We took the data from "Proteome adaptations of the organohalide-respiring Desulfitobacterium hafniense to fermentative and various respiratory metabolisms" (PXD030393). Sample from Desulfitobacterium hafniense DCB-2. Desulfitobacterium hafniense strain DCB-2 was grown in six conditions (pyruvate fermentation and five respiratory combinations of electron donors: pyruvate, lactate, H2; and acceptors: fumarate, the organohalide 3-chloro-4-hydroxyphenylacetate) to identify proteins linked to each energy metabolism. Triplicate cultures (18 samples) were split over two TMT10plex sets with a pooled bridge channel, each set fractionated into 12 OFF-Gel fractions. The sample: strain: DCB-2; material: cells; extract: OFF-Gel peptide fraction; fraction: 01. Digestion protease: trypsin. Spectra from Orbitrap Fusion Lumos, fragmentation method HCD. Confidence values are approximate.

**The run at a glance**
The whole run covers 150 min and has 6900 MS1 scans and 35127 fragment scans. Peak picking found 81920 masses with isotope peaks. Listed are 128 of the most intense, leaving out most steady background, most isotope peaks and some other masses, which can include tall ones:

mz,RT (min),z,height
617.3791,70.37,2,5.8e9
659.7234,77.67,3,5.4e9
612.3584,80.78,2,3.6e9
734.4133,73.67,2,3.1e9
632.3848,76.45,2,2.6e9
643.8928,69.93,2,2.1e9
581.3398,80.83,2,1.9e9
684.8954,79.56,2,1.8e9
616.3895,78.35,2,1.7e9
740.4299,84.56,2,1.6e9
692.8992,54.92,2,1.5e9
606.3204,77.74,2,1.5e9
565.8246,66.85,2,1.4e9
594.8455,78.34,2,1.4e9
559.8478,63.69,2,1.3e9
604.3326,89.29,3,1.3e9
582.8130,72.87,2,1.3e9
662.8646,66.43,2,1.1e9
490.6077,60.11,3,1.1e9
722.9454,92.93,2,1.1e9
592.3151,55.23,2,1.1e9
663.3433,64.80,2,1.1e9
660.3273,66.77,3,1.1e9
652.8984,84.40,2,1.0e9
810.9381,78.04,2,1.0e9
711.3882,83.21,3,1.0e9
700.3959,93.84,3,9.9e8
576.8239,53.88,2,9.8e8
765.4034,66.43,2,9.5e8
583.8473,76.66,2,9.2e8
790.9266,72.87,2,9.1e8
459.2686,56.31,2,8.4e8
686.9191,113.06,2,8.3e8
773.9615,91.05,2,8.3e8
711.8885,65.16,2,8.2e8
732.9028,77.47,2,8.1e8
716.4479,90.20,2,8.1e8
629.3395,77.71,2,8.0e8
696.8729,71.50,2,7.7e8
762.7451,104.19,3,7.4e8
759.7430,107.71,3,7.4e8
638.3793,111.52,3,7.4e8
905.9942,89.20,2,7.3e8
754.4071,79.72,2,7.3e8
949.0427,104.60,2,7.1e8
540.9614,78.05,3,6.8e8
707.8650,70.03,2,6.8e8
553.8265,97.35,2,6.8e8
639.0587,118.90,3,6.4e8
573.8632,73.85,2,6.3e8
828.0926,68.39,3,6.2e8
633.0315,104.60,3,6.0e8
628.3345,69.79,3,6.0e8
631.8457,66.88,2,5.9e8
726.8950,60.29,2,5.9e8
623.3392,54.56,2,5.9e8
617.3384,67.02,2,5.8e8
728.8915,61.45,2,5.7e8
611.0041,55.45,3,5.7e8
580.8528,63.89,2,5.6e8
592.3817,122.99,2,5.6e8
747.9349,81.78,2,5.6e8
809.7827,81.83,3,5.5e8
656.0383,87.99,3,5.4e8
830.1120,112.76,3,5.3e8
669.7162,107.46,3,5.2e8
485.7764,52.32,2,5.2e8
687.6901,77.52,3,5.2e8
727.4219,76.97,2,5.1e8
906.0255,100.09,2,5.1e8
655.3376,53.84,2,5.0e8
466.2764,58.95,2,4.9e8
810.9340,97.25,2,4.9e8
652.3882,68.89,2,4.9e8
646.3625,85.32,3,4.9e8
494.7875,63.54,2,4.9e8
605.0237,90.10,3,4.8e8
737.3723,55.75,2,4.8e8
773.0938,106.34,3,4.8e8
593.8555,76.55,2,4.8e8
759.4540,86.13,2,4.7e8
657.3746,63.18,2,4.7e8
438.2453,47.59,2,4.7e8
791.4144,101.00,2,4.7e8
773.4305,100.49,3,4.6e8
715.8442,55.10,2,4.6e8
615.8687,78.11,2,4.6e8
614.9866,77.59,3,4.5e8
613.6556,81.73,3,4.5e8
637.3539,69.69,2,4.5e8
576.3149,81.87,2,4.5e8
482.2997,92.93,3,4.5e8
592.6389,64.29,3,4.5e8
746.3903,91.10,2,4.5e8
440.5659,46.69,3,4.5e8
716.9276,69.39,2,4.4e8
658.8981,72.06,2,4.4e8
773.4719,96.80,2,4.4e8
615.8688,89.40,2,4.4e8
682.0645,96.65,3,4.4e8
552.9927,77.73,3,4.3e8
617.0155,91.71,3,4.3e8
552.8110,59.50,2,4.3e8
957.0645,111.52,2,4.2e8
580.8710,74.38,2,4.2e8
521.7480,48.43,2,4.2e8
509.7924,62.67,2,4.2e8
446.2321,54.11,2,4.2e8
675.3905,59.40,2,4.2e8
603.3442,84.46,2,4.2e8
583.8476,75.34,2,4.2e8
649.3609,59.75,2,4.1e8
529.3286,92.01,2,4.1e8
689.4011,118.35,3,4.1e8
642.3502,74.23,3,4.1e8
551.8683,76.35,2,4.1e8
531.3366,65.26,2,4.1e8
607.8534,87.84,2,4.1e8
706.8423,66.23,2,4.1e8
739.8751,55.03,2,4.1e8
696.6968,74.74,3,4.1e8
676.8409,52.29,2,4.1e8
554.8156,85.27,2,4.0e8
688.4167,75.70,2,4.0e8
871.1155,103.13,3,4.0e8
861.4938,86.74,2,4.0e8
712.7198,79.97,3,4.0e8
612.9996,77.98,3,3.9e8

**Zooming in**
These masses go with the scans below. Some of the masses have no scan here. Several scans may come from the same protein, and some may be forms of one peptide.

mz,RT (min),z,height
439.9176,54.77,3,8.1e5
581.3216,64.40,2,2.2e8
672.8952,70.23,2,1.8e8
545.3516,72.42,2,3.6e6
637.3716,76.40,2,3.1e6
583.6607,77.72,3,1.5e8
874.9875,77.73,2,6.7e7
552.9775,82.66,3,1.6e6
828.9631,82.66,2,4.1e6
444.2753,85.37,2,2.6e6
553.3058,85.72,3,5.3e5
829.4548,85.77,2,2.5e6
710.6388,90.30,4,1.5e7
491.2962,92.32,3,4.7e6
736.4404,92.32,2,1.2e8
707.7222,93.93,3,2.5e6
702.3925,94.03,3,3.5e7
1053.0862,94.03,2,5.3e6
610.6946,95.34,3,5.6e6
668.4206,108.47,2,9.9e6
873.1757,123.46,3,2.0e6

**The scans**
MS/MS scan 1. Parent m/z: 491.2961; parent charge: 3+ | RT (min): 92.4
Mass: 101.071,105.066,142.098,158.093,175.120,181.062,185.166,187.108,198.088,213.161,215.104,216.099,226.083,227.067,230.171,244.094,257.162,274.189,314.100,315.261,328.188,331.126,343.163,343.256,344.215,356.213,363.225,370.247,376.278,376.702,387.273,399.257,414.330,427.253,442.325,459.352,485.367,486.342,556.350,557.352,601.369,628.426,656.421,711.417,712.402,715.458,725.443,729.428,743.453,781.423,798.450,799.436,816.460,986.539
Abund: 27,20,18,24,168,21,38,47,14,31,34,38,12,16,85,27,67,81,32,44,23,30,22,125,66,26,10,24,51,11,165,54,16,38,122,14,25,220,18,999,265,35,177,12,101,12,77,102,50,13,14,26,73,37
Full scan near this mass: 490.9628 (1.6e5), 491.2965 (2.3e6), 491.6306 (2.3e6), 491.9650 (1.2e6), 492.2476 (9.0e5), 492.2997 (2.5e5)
Suggested sequence: (tmt)-LVDVSQDVIVR
Certainty: almost certain, 99%
Assignments: 557.35 -> b3 | 601.37 -> y5 | 486.34 -> y4 | 656.42 -> b4 | 175.12 -> y1 | 387.27 -> y3 | 343.26 -> b1 | 442.33 -> b2 | 729.43 -> y6 | 712.40 -> y6-NH3 | 230.17 -> cleaved tag | 274.19 -> y2 | 725.44 -> b5-H2O | 816.46 -> y7 | 257.16 -> y2-NH3 | 743.45 -> b5 | 187.11 -> internal-VS | 315.26 -> a1 | 216.10 -> internal-SQ | 185.17 -> internal-VI-CO | 986.54 -> b7 | 628.43 -> a4 | 215.10 -> internal-VD | 213.16 -> internal-VI | 331.13 -> internal-SQD | 101.07 -> immonium Q | 244.09 -> internal-QD | 799.44 -> y7-NH3 | 356.21 -> y6-H2O²⁺ | 370.25 -> y3-NH3 | 158.09 -> y1-NH3 | 328.19 -> internal-DVI | 343.16 -> internal-QDV | 414.33 -> a2 | 198.09 -> internal-SQ-H2O | 798.45 -> y7-H2O | 711.42 -> y6-H2O | 715.46 -> a5

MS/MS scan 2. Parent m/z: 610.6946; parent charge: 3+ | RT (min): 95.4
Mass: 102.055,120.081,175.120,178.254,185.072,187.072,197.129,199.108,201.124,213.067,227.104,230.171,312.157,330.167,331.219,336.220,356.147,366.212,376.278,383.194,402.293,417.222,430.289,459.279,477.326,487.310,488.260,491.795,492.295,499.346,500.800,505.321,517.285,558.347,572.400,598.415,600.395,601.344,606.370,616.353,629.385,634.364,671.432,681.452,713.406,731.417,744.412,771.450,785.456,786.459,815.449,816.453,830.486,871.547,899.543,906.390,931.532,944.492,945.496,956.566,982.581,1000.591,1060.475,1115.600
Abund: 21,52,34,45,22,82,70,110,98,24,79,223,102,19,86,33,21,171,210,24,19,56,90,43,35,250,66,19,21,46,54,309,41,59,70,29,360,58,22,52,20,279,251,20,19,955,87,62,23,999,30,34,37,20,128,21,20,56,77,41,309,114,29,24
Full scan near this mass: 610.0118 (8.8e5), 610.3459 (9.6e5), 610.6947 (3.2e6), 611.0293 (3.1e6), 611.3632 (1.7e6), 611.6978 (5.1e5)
Suggested sequence: (tmt)-TVGLADITVPEEK(tmt)
Certainty: almost certain, 99%
Assignments: 786.46 -> b6 | 731.42 -> y4 | 600.40 -> b4 | 505.32 -> y2 | 982.58 -> b8-H2O | 634.36 -> y3 | 671.43 -> b5 | 487.31 -> b3 | 230.17 -> cleaved tag | 376.28 -> y1 | 366.21 -> y4²⁺ | 899.54 -> b7 | 1000.59 -> b8 | 199.11 -> internal-PE-CO | 312.16 -> internal-DIT-H2O | 201.12 -> internal-TV | 430.29 -> b2 | 331.22 -> b1 | 187.07 -> internal-AD | 227.10 -> internal-PE | 197.13 -> internal-VP | 572.40 -> a4 | 616.35 -> y3-H2O | 830.49 -> y5 | 102.06 -> immonium E | 356.15 -> internal-PEE | 871.55 -> a7 | 931.53 -> y6 | 713.41 -> y4-H2O | 330.17 -> internal-DIT | 402.29 -> a2

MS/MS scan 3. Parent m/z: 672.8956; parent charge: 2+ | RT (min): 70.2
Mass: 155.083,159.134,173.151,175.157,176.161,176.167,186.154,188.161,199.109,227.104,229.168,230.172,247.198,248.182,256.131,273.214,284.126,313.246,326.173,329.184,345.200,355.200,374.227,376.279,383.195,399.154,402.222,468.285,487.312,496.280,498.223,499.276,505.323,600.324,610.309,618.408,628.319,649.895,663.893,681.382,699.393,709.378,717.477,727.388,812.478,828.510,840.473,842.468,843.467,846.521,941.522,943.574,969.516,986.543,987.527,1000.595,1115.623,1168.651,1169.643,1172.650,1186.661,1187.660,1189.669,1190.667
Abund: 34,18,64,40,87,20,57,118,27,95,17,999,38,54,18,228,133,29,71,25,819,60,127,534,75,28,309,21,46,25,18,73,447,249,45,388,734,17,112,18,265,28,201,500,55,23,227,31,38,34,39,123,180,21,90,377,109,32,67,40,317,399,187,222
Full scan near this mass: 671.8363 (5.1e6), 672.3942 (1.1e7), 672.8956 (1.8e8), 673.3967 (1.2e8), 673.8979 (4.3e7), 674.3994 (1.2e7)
Suggested sequence: (tmt)-DGPEVIEK(tmt)
Certainty: almost certain, 99%
Assignments: 230.17 -> cleaved tag | 345.20 -> b1 | 628.32 -> b4 | 376.28 -> y1 | 727.39 -> b5 | 505.32 -> y2 | 618.41 -> y3 | 1000.60 -> y7 | 402.22 -> b2 | 699.39 -> a5 | 600.32 -> a4 | 840.47 -> b6 | 717.48 -> y4 | 969.52 -> b7 | 284.13 -> internal-GPE | 374.23 -> a2 | 943.57 -> y6 | 663.89 -> prec-H2O²⁺ | 227.10 -> internal-PE | 383.20 -> internal-GPEV | 499.28 -> b3 | 326.17 -> internal-PEV | 812.48 -> a6 | 487.31 -> y2-H2O | 610.31 -> b4-H2O | 941.52 -> a7 | 155.08 -> internal-GP | 846.52 -> y5 | 709.38 -> b5-H2O | 199.11 -> internal-PE-CO | 828.51 -> y5-H2O

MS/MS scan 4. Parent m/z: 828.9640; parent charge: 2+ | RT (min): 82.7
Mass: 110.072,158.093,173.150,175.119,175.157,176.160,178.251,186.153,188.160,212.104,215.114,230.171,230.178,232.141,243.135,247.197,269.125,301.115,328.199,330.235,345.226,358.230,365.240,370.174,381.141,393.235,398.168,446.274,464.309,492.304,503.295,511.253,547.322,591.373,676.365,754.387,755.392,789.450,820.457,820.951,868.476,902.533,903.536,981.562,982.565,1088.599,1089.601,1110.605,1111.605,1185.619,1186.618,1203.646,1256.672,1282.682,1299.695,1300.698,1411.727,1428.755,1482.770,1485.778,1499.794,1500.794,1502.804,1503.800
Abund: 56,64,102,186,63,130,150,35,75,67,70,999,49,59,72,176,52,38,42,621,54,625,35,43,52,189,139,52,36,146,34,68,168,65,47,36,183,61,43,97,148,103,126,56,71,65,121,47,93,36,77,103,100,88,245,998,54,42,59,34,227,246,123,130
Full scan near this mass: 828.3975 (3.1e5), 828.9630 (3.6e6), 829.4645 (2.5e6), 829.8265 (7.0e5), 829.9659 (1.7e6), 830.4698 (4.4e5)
Suggested sequence: (tmt)-QPNGELLETTIGR
Certainty: almost certain, 99%
Assignments: 230.17 -> cleaved tag | 358.23 -> b1 | 330.24 -> a1 | 1299.70 -> y12 | 175.12 -> y1 | 755.39 -> b5 | 547.32 -> y5 | 868.48 -> b6 | 398.17 -> internal-PNGE | 902.53 -> y8 | 215.11 -> y2-NH3 | 511.25 -> internal-PNGEL | 1088.60 -> y10 | 158.09 -> y1-NH3 | 789.45 -> y7 | 232.14 -> y2 | 981.56 -> b7 | 345.23 -> y3 | 269.13 -> internal-PNG | 446.27 -> y4 | 676.37 -> y6 | 1110.61 -> b8 | 820.46 -> prec-NH3²⁺ | 328.20 -> y3-NH3 | 301.12 -> internal-NGE | 1185.62 -> y11-NH3

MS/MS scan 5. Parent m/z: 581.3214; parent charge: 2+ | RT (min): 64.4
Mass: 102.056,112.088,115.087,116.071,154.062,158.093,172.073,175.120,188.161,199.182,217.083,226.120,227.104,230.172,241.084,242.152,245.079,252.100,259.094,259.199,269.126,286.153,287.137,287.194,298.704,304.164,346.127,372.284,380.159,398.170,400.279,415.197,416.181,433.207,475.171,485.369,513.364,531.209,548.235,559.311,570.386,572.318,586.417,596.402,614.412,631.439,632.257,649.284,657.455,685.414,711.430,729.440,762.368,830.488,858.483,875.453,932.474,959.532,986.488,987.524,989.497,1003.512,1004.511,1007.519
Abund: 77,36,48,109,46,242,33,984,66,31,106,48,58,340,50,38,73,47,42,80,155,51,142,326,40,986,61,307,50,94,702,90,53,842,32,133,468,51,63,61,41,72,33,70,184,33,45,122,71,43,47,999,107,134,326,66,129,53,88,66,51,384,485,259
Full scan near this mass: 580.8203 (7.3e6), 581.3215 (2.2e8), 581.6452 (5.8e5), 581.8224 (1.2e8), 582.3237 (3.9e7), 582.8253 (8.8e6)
Suggested sequence: (tmt)-GLITDEER
Certainty: almost certain, 99%
Assignments: 729.44 -> b5 | 304.16 -> y2 | 175.12 -> y1 | 433.21 -> y3 | 400.28 -> b2 | 513.36 -> b3 | 230.17 -> cleaved tag | 287.19 -> b1 | 858.48 -> b6 | 372.28 -> a2 | 158.09 -> y1-NH3 | 614.41 -> b4 | 287.14 -> y2-NH3 | 830.49 -> a6 | 485.37 -> a3 | 649.28 -> y5 | 762.37 -> y6 | 217.08 -> internal-TD | 415.20 -> y3-H2O | 259.20 -> a1 | 102.06 -> immonium E | 245.08 -> internal-DE | 572.32 -> prec-H2O²⁺ | 596.40 -> b4-H2O | 875.45 -> y7 | 987.52 -> b7 | 548.24 -> y4 | 346.13 -> internal-TDE | 416.18 -> y3-NH3 | 959.53 -> a7 | 286.15 -> y2-H2O | 531.21 -> y4-NH3 | 241.08 -> internal-EE-H2O | 711.43 -> b5-H2O | 632.26 -> y5-NH3 | 259.09 -> internal-EE | 112.09 -> immonium R-NH3 | 586.42 -> a4 | 475.17 -> internal-TDEE

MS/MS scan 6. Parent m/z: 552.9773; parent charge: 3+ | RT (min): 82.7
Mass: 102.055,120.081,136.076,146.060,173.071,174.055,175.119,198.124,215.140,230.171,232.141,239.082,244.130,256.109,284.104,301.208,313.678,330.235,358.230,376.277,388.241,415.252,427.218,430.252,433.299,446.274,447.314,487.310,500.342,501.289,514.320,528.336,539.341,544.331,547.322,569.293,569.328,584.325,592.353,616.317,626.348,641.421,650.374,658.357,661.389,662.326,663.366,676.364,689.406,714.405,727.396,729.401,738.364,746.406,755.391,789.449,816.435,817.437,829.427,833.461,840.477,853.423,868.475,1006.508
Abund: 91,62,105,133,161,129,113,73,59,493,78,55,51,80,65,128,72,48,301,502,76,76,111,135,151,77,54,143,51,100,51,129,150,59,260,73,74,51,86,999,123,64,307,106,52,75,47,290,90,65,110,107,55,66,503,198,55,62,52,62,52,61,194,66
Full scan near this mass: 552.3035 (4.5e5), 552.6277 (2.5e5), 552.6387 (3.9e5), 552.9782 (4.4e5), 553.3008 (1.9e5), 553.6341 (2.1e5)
Same neutral mass as scan 4, at another charge and at about the same time. Recurring here: scan 4's b5, b6, y1, y2, y4, y5, y6 and y7.
Suggested sequence: (tmt)-QPNGELLETTIGR
Certainty: almost certain, 99%
Assignments: 755.39 -> b5 | 230.17 -> cleaved tag | 358.23 -> b1 | 676.36 -> y6 | 547.32 -> y5 | 789.45 -> y7 | 868.48 -> b6 | 626.35 -> b4 | 175.12 -> y1 | 727.40 -> a5 | 658.36 -> y6-H2O | 102.06 -> immonium E | 232.14 -> y2 | 446.27 -> y4 | 569.33 -> b3 | 738.36 -> b5-NH3 | 840.48 -> a6 | 330.24 -> a1

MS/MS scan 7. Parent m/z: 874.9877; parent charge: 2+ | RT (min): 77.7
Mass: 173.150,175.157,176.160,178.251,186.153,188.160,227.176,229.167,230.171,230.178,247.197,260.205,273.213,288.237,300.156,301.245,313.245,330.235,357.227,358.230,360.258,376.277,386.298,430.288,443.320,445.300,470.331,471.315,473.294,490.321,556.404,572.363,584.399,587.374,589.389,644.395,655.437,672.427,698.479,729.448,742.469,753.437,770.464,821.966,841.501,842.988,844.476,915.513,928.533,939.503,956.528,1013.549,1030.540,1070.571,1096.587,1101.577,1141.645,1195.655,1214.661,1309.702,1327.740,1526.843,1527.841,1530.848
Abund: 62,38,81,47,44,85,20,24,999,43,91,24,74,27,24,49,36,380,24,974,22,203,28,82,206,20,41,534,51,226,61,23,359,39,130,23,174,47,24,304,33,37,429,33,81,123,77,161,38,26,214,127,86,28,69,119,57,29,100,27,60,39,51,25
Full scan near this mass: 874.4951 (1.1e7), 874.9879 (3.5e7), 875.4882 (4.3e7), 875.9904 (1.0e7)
Suggested sequence: (tmt)-QILADADGM(ox)VNK(tmt)
Certainty: almost certain, 99%
Assignments: 230.17 -> cleaved tag | 358.23 -> b1 | 471.32 -> b2 | 770.46 -> b5 | 330.24 -> a1 | 584.40 -> b3 | 729.45 -> y5-CH4SO | 490.32 -> y2 | 956.53 -> b7 | 443.32 -> a2 | 376.28 -> y1 | 655.44 -> b4 | 915.51 -> y7-CH4SO | 589.39 -> y3 | 1013.55 -> b8 | 842.99 -> prec-CH4SO²⁺ | 1101.58 -> y9-CH4SO | 1214.66 -> y10-CH4SO | 1030.54 -> y8-CH4SO | 841.50 -> b6 | 844.48 -> y6-CH4SO | 1096.59 -> b9-CH4SO | 556.40 -> a3 | 1327.74 -> y11-CH4SO | 473.29 -> y2-NH3 | 672.43 -> y4-CH4SO | 928.53 -> a7 | 753.44 -> b5-NH3 | 742.47 -> a5 | 1195.66 -> b10-CH4SO | 1309.70 -> b11-CH4SO | 939.50 -> b7-NH3 | 300.16 -> internal-LAD | 572.36 -> y3-NH3 | 227.18 -> internal-IL

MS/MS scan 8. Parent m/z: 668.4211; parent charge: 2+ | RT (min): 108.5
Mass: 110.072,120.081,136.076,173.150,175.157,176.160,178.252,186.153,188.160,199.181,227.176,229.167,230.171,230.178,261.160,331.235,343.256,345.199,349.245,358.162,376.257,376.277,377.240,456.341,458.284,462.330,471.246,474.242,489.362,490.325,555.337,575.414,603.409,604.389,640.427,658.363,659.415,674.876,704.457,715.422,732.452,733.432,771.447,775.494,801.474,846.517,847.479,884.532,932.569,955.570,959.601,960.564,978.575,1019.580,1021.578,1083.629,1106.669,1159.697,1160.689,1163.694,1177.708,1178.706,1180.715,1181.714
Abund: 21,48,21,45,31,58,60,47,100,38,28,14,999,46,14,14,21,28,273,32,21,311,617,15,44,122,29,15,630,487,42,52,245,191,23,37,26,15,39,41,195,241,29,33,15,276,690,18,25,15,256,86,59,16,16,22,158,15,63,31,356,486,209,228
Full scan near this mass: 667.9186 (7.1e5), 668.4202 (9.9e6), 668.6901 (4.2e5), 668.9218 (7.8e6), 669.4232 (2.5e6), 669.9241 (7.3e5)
Suggested sequence: (tmt)-FLLEDLK(tmt)
Certainty: almost certain, 99%
Assignments: 230.17 -> cleaved tag | 847.48 -> b5 | 489.36 -> y2 | 377.24 -> b1 | 490.33 -> b2 | 376.28 -> y1 | 846.52 -> y5 | 349.25 -> a1 | 959.60 -> y6 | 603.41 -> b3 | 733.43 -> y4 | 732.45 -> b4 | 604.39 -> y3 | 462.33 -> a2 | 960.56 -> b6 | 575.41 -> a3 | 120.08 -> immonium F | 715.42 -> y4-H2O | 704.46 -> a4 | 199.18 -> internal-LL-CO | 358.16 -> internal-LED | 471.25 -> internal-LLED | 227.18 -> internal-LL | 659.42 -> prec-H2O²⁺ | 932.57 -> a6

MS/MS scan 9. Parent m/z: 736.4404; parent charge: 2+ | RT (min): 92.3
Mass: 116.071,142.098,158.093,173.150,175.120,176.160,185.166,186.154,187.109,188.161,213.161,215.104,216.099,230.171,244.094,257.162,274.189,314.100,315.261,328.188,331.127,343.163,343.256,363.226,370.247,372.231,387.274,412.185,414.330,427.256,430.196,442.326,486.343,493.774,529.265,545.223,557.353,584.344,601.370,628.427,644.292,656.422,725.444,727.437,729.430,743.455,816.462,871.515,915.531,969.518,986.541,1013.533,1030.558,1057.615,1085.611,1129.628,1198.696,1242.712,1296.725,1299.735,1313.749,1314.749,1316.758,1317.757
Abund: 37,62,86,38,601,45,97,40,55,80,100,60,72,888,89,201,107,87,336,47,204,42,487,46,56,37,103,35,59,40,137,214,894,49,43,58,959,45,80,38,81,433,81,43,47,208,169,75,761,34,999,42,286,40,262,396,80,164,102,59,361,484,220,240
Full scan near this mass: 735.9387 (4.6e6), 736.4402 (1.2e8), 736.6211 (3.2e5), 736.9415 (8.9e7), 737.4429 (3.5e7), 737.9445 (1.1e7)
Same neutral mass as scan 1, at another charge and at about the same time. The peaks in common include scan 1's b7, y1, y2, y3, y4, y5, y6 and y7.
Suggested sequence: (tmt)-LVDVSQDVIVR
Certainty: almost certain, 99%
Assignments: 986.54 -> b7 | 557.35 -> b3 | 486.34 -> y4 | 230.17 -> cleaved tag | 915.53 -> y8 | 175.12 -> y1 | 343.26 -> b1 | 656.42 -> b4 | 1129.63 -> y10 | 315.26 -> a1 | 1030.56 -> y9 | 1085.61 -> b8 | 442.33 -> b2 | 743.46 -> b5 | 331.13 -> internal-SQD | 257.16 -> y2-NH3 | 816.46 -> y7 | 430.20 -> internal-DVSQ | 274.19 -> y2 | 387.27 -> y3 | 213.16 -> internal-VI | 185.17 -> internal-VI-CO | 244.09 -> internal-QD | 158.09 -> y1-NH3 | 725.44 -> b5-H2O | 1198.70 -> b9 | 601.37 -> y5 | 871.52 -> b6 | 216.10 -> internal-SQ | 215.10 -> internal-VD | 414.33 -> a2 | 370.25 -> y3-NH3 | 187.11 -> internal-VS | 729.43 -> y6 | 328.19 -> internal-DVI | 584.34 -> y5-NH3 | 727.44 -> prec-H2O²⁺ | 1013.53 -> y9-NH3 | 343.16 -> internal-QDV | 1057.62 -> a8 | 427.26 -> internal-DVIV | 628.43 -> a4 | 969.52 -> b7-NH3

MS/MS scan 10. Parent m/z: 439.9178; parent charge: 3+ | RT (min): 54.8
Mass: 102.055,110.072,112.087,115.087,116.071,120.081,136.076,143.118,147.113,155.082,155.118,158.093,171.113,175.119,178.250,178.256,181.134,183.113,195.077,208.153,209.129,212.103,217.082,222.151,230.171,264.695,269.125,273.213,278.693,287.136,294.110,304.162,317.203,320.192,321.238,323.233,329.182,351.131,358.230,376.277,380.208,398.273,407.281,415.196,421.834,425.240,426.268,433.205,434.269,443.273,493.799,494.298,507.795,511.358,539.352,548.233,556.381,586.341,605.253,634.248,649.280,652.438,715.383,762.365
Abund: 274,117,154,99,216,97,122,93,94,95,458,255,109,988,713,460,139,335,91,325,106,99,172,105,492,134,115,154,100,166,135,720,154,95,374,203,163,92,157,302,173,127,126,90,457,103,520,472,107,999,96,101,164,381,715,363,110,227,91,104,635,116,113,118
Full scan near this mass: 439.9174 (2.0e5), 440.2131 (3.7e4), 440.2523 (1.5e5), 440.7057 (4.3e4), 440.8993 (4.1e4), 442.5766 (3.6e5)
Against scan 5, this peptide measures about 156.10 Da heavier. Recurring here: that scan's y1, y2, y3, y4, y5 and y6. Shifted by that mass: scan 5's b2 to 556.38 (b3 here).
Suggested sequence: (tmt)-RGLITDEER
Certainty: almost certain, 99%
Assignments: 443.27 -> b6²⁺ | 175.12 -> y1 | 304.16 -> y2 | 539.35 -> b3-NH3 | 649.28 -> y5 | 426.27 -> b2-NH3 | 230.17 -> cleaved tag | 433.21 -> y3 | 548.23 -> y4 | 102.06 -> immonium E | 158.09 -> y1-NH3 | 217.08 -> internal-TD | 287.14 -> y2-NH3 | 507.80 -> b7²⁺ | 112.09 -> immonium R-NH3 | 762.37 -> y6 | 652.44 -> b4-NH3 | 556.38 -> b3 | 171.11 -> internal-GL | 434.27 -> b6-H2O²⁺ | 222.15 -> b2²⁺ | 278.69 -> b3²⁺ | 143.12 -> internal-GL-CO | 415.20 -> y3-H2O

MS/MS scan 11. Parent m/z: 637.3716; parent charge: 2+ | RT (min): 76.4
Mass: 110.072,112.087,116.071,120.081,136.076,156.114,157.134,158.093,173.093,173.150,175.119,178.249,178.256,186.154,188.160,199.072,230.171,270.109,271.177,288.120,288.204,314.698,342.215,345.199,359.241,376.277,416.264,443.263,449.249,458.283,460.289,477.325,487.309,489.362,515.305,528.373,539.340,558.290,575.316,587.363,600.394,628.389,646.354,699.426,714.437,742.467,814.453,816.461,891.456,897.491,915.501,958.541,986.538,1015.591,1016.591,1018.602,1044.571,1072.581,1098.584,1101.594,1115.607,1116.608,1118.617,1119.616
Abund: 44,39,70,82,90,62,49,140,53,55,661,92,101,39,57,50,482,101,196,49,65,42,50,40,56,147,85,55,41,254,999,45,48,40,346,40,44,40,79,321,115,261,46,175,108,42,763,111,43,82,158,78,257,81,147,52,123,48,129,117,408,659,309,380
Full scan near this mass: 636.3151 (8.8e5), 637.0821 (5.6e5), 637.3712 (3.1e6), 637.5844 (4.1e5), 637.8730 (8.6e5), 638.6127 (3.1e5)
Suggested sequence: (tmt)-K(succ)GLADTALR
Certainty: highly likely, 90%
Assignments: 460.29 -> y4 | 814.45 -> b5 | 175.12 -> y1 | 230.17 -> cleaved tag | 515.31 -> b2 | 628.39 -> b3 | 986.54 -> b7 | 458.28 -> b1 | 271.18 -> y2-NH3 | 699.43 -> b4 | 915.50 -> b6 | 158.09 -> y1-NH3 | 600.39 -> a3 | 816.46 -> y8 | 270.11 -> internal-ADT-H2O | 897.49 -> b6-H2O | 575.32 -> y5 | 958.54 -> a7 | 288.20 -> y2 | 359.24 -> y3 | 443.26 -> y4-NH3 | 173.09 -> internal-TA | 342.22 -> y3-NH3 | 288.12 -> internal-ADT | 487.31 -> a2 | 646.35 -> y6 | 449.25 -> b6-H2O²⁺ | 558.29 -> y5-NH3 | 112.09 -> immonium R-NH3

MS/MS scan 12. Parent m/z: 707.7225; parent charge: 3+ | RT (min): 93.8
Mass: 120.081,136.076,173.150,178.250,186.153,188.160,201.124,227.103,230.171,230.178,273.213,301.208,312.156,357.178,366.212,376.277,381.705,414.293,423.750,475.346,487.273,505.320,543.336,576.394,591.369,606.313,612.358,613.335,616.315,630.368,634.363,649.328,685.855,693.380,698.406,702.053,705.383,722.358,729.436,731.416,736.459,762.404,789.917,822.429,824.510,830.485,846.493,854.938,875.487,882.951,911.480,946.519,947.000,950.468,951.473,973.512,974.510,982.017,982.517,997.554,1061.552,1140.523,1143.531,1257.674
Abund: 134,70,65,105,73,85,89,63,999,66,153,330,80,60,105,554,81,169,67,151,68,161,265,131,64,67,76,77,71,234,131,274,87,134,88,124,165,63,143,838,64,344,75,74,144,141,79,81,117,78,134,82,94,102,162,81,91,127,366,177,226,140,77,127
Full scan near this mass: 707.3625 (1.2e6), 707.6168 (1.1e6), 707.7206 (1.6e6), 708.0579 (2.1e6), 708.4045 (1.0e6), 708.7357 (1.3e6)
Suggested sequence: unassigned

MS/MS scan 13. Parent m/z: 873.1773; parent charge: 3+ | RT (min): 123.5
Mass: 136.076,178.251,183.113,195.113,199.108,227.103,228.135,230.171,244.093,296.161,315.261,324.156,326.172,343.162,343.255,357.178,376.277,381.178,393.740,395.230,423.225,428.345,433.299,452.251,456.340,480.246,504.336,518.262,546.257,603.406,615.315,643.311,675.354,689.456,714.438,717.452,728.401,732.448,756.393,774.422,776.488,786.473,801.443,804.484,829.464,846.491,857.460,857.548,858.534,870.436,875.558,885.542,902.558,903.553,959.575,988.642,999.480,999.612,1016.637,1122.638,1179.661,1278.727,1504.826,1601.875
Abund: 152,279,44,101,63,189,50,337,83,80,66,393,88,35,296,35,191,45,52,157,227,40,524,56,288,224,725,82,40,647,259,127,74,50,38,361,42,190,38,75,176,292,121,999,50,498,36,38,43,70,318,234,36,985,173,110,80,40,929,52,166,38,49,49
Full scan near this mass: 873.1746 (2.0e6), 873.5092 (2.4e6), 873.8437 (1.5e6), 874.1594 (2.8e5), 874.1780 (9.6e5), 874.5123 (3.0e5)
Suggested sequence: (tmt)-LIFNSVIPPEVGYINEVAGK(tmt)
Certainty: almost certain, 99%
Assignments: 804.48 -> b5 | 903.55 -> b6 | 1016.64 -> b7 | 504.34 -> y3 | 603.41 -> b3 | 433.30 -> y2 | 846.49 -> y6 | 324.16 -> internal-PPE | 717.45 -> b4 | 230.17 -> cleaved tag | 875.56 -> a6 | 343.26 -> b1 | 786.47 -> b5-H2O | 456.34 -> b2 | 885.54 -> b6-H2O | 423.23 -> internal-PPEV | 480.25 -> internal-PPEVG | 376.28 -> y1 | 732.45 -> y5 | 227.10 -> internal-PE | 776.49 -> a5 | 959.58 -> y7 | 1179.66 -> y9 | 136.08 -> immonium Y | 643.31 -> internal-PPEVGY | 801.44 -> y13²⁺ | 988.64 -> a7 | 195.11 -> internal-PP | 326.17 -> internal-PEV | 244.09 -> internal-NE | 315.26 -> a1 | 199.11 -> internal-PE-CO | 1122.64 -> y8 | 228.14 -> internal-IN | 689.46 -> a4 | 829.46 -> y6-NH3 | 1504.83 -> y12 | 1601.88 -> y13 | 999.61 -> b7-NH3 | 546.26 -> internal-PEVGY | 428.35 -> a2 | 1278.73 -> y10 | 714.44 -> y5-H2O | 343.16 -> internal-NEV | 357.18 -> internal-INE

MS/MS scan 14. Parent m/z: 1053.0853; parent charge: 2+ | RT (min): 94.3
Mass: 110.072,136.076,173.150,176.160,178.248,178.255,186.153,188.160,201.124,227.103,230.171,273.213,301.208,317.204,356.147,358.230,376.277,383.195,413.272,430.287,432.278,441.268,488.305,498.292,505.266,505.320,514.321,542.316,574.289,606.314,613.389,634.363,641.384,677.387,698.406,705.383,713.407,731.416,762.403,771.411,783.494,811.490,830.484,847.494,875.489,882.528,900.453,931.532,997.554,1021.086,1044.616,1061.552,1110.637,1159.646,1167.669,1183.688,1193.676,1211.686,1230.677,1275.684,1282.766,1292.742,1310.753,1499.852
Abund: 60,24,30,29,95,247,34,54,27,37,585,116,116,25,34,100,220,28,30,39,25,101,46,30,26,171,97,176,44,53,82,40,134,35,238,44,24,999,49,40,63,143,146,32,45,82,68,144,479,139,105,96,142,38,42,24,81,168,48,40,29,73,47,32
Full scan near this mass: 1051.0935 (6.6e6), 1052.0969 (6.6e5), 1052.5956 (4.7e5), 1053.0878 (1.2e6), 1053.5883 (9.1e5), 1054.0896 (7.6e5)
Compared with scan 2, this peptide measures about 275.09 Da heavier. Recurring here: scan 2's y1, y2, y3, y4, y5 and y6. Shifted by that mass: scan 2's b1 to 606.31 (b4 here), b2 to 705.38 (b5 here), b3 to 762.40 (b6 here), b4 to 875.49 (b7 here), b6 to 1061.55 (b9 here).
Suggested sequence: (tmt)-AGM(ox)TVGLADITVPEEK(tmt)
Certainty: almost certain, 99%
Assignments: 731.42 -> y4 | 230.17 -> cleaved tag | 997.55 -> b9-CH4SO | 698.41 -> b6-CH4SO | 376.28 -> y1 | 542.32 -> b4-CH4SO | 505.32 -> y2 | 1211.69 -> b11-CH4SO | 830.48 -> y5 | 931.53 -> y6 | 811.49 -> b7-CH4SO | 1110.64 -> b10-CH4SO | 1021.09 -> prec-CH4SO²⁺ | 641.38 -> b5-CH4SO | 301.21 -> b1 | 273.21 -> a1 | 1044.62 -> y7 | 441.27 -> b3-CH4SO | 358.23 -> b2 | 1061.55 -> b9 | 882.53 -> b8-CH4SO | 606.31 -> b4 | 762.40 -> b6 | 1230.68 -> y9 | 1310.75 -> b12-CH4SO | 875.49 -> b7 | 705.38 -> b5 | 1275.68 -> b11 | 634.36 -> y3 | 1159.65 -> y8 | 677.39 -> a5 | 356.15 -> internal-PEE | 847.49 -> a7 | 1499.85 -> y12 | 505.27 -> b3 | 713.41 -> y4-H2O

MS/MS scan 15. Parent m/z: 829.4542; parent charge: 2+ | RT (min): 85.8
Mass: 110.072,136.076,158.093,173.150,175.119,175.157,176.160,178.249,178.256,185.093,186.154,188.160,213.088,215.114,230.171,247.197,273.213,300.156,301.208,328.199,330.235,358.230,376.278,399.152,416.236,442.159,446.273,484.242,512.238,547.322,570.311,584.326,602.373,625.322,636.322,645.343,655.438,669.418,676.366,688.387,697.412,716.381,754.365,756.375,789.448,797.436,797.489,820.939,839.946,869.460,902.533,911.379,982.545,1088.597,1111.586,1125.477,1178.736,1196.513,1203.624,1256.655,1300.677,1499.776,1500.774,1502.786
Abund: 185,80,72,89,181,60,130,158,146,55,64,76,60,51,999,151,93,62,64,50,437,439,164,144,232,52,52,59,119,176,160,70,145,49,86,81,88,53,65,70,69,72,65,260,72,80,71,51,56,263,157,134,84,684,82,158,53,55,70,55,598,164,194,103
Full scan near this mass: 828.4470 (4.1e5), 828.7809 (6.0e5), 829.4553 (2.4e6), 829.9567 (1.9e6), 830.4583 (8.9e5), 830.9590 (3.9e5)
Relative to scan 4, this peptide measures about 0.98 Da heavier. Recurring here: scan 4's b1, y1, y4, y5, y6, y7, y8 and y10. Shifted by that mass: that scan's b5 to 756.38, b6 to 869.46, b7 to 982.55, b8 to 1111.59, y12 to 1300.68.
Suggested sequence: (tmt)-QPN(deam)GELLETTIGR
Certainty: almost certain, 99%
Assignments: 230.17 -> cleaved tag | 1088.60 -> y10 | 1300.68 -> y12 | 358.23 -> b1 | 330.24 -> a1 | 869.46 -> b6 | 756.38 -> b5 | 175.12 -> y1 | 547.32 -> y5 | 570.31 -> b3 | 902.53 -> y8 | 399.15 -> internal-PN(deam)GE | 512.24 -> internal-PN(deam)GEL | 982.55 -> b7 | 1111.59 -> b8 | 789.45 -> y7 | 158.09 -> y1-NH3 | 1203.62 -> y11 | 676.37 -> y6 | 300.16 -> internal-GEL | 213.09 -> internal-PN(deam) | 185.09 -> internal-PN(deam)-CO | 446.27 -> y4 | 215.11 -> y2-NH3 | 820.94 -> prec-NH3²⁺ | 328.20 -> y3-NH3 | 625.32 -> internal-PN(deam)GELL

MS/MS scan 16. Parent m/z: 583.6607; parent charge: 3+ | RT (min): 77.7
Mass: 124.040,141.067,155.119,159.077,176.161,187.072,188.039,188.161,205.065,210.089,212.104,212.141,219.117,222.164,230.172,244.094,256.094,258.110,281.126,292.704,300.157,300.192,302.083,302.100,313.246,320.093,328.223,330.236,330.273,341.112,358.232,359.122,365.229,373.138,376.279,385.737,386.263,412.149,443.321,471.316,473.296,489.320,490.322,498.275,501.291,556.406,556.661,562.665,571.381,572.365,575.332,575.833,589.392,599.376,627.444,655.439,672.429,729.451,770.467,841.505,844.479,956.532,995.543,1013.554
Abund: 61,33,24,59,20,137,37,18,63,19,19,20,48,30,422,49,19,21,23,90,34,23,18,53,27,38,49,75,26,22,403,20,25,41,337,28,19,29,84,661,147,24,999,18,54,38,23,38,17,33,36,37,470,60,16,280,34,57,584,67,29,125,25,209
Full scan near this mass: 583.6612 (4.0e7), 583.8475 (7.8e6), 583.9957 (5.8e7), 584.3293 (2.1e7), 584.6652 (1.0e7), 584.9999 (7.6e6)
The same neutral mass as scan 7, in a different charge state and at about the same time. The peaks in common include that scan's b4, b5, b6, b7, b8, y1, y2 and y3.
Suggested sequence: (tmt)-QILADADGM(ox)VNK(tmt)
Certainty: almost certain, 99%
Assignments: 490.32 -> y2 | 471.32 -> b2 | 770.47 -> b5 | 589.39 -> y3 | 230.17 -> cleaved tag | 358.23 -> b1 | 376.28 -> y1 | 655.44 -> b4 | 1013.55 -> b8 | 473.30 -> y2-NH3 | 187.07 -> internal-AD | 956.53 -> b7 | 443.32 -> a2 | 330.24 -> a1 | 841.51 -> b6 | 205.07 -> internal-GM(ox) | 159.08 -> internal-AD-CO | 729.45 -> y5-CH4SO | 302.10 -> internal-DAD | 244.09 -> internal-ADG | 373.14 -> internal-ADAD | 556.41 -> a3 | 320.09 -> internal-DGM(ox) | 300.16 -> internal-LAD | 672.43 -> y4-CH4SO | 572.37 -> y3-NH3 | 844.48 -> y6-CH4SO | 995.54 -> b8-H2O | 258.11 -> internal-ADA | 359.12 -> internal-DADG | 571.38 -> y3-H2O | 627.44 -> a4

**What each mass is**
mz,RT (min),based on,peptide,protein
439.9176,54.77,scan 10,(tmt)-RGLITDEER,rpoC
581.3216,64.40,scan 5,(tmt)-GLITDEER,rpoC
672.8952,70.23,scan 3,(tmt)-DGPEVIEK(tmt),rpoC
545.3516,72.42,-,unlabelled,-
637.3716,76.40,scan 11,(tmt)-K(succ)GLADTALR,rpoC
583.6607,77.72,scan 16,(tmt)-QILADADGM(ox)VNK(tmt),rpoC
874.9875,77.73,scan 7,(tmt)-QILADADGM(ox)VNK(tmt),rpoC
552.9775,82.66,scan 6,(tmt)-QPNGELLETTIGR,rpoC
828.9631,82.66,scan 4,(tmt)-QPNGELLETTIGR,rpoC
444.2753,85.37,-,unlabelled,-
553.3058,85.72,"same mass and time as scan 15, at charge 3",(tmt)-QPN(deam)GELLETTIGR,rpoC
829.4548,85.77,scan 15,(tmt)-QPN(deam)GELLETTIGR,rpoC
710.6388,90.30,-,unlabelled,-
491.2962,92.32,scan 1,(tmt)-LVDVSQDVIVR,rpoC
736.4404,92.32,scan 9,(tmt)-LVDVSQDVIVR,rpoC
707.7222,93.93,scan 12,unlabelled,-
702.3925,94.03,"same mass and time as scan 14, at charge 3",(tmt)-AGM(ox)TVGLADITVPEEK(tmt),rpoC
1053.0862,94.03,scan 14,(tmt)-AGM(ox)TVGLADITVPEEK(tmt),rpoC
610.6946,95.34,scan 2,(tmt)-TVGLADITVPEEK(tmt),rpoC
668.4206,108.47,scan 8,(tmt)-FLLEDLK(tmt),rpoC
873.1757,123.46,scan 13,(tmt)-LIFNSVIPPEVGYINEVAGK(tmt),rpoC

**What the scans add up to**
- Scans 1, 2, 3, 4, 5, 6, 7, 8, 9, 10, 11, 13, 14, 15 and 16: 11 peptides of DNA-directed RNA polymerase subunit beta' (rpoC, Q250N9). These scans cover residues 547-579, 616-631, 633-644, 651-659, 747-755, 766-776, 793-800 and 809-815 of its 1161 residues.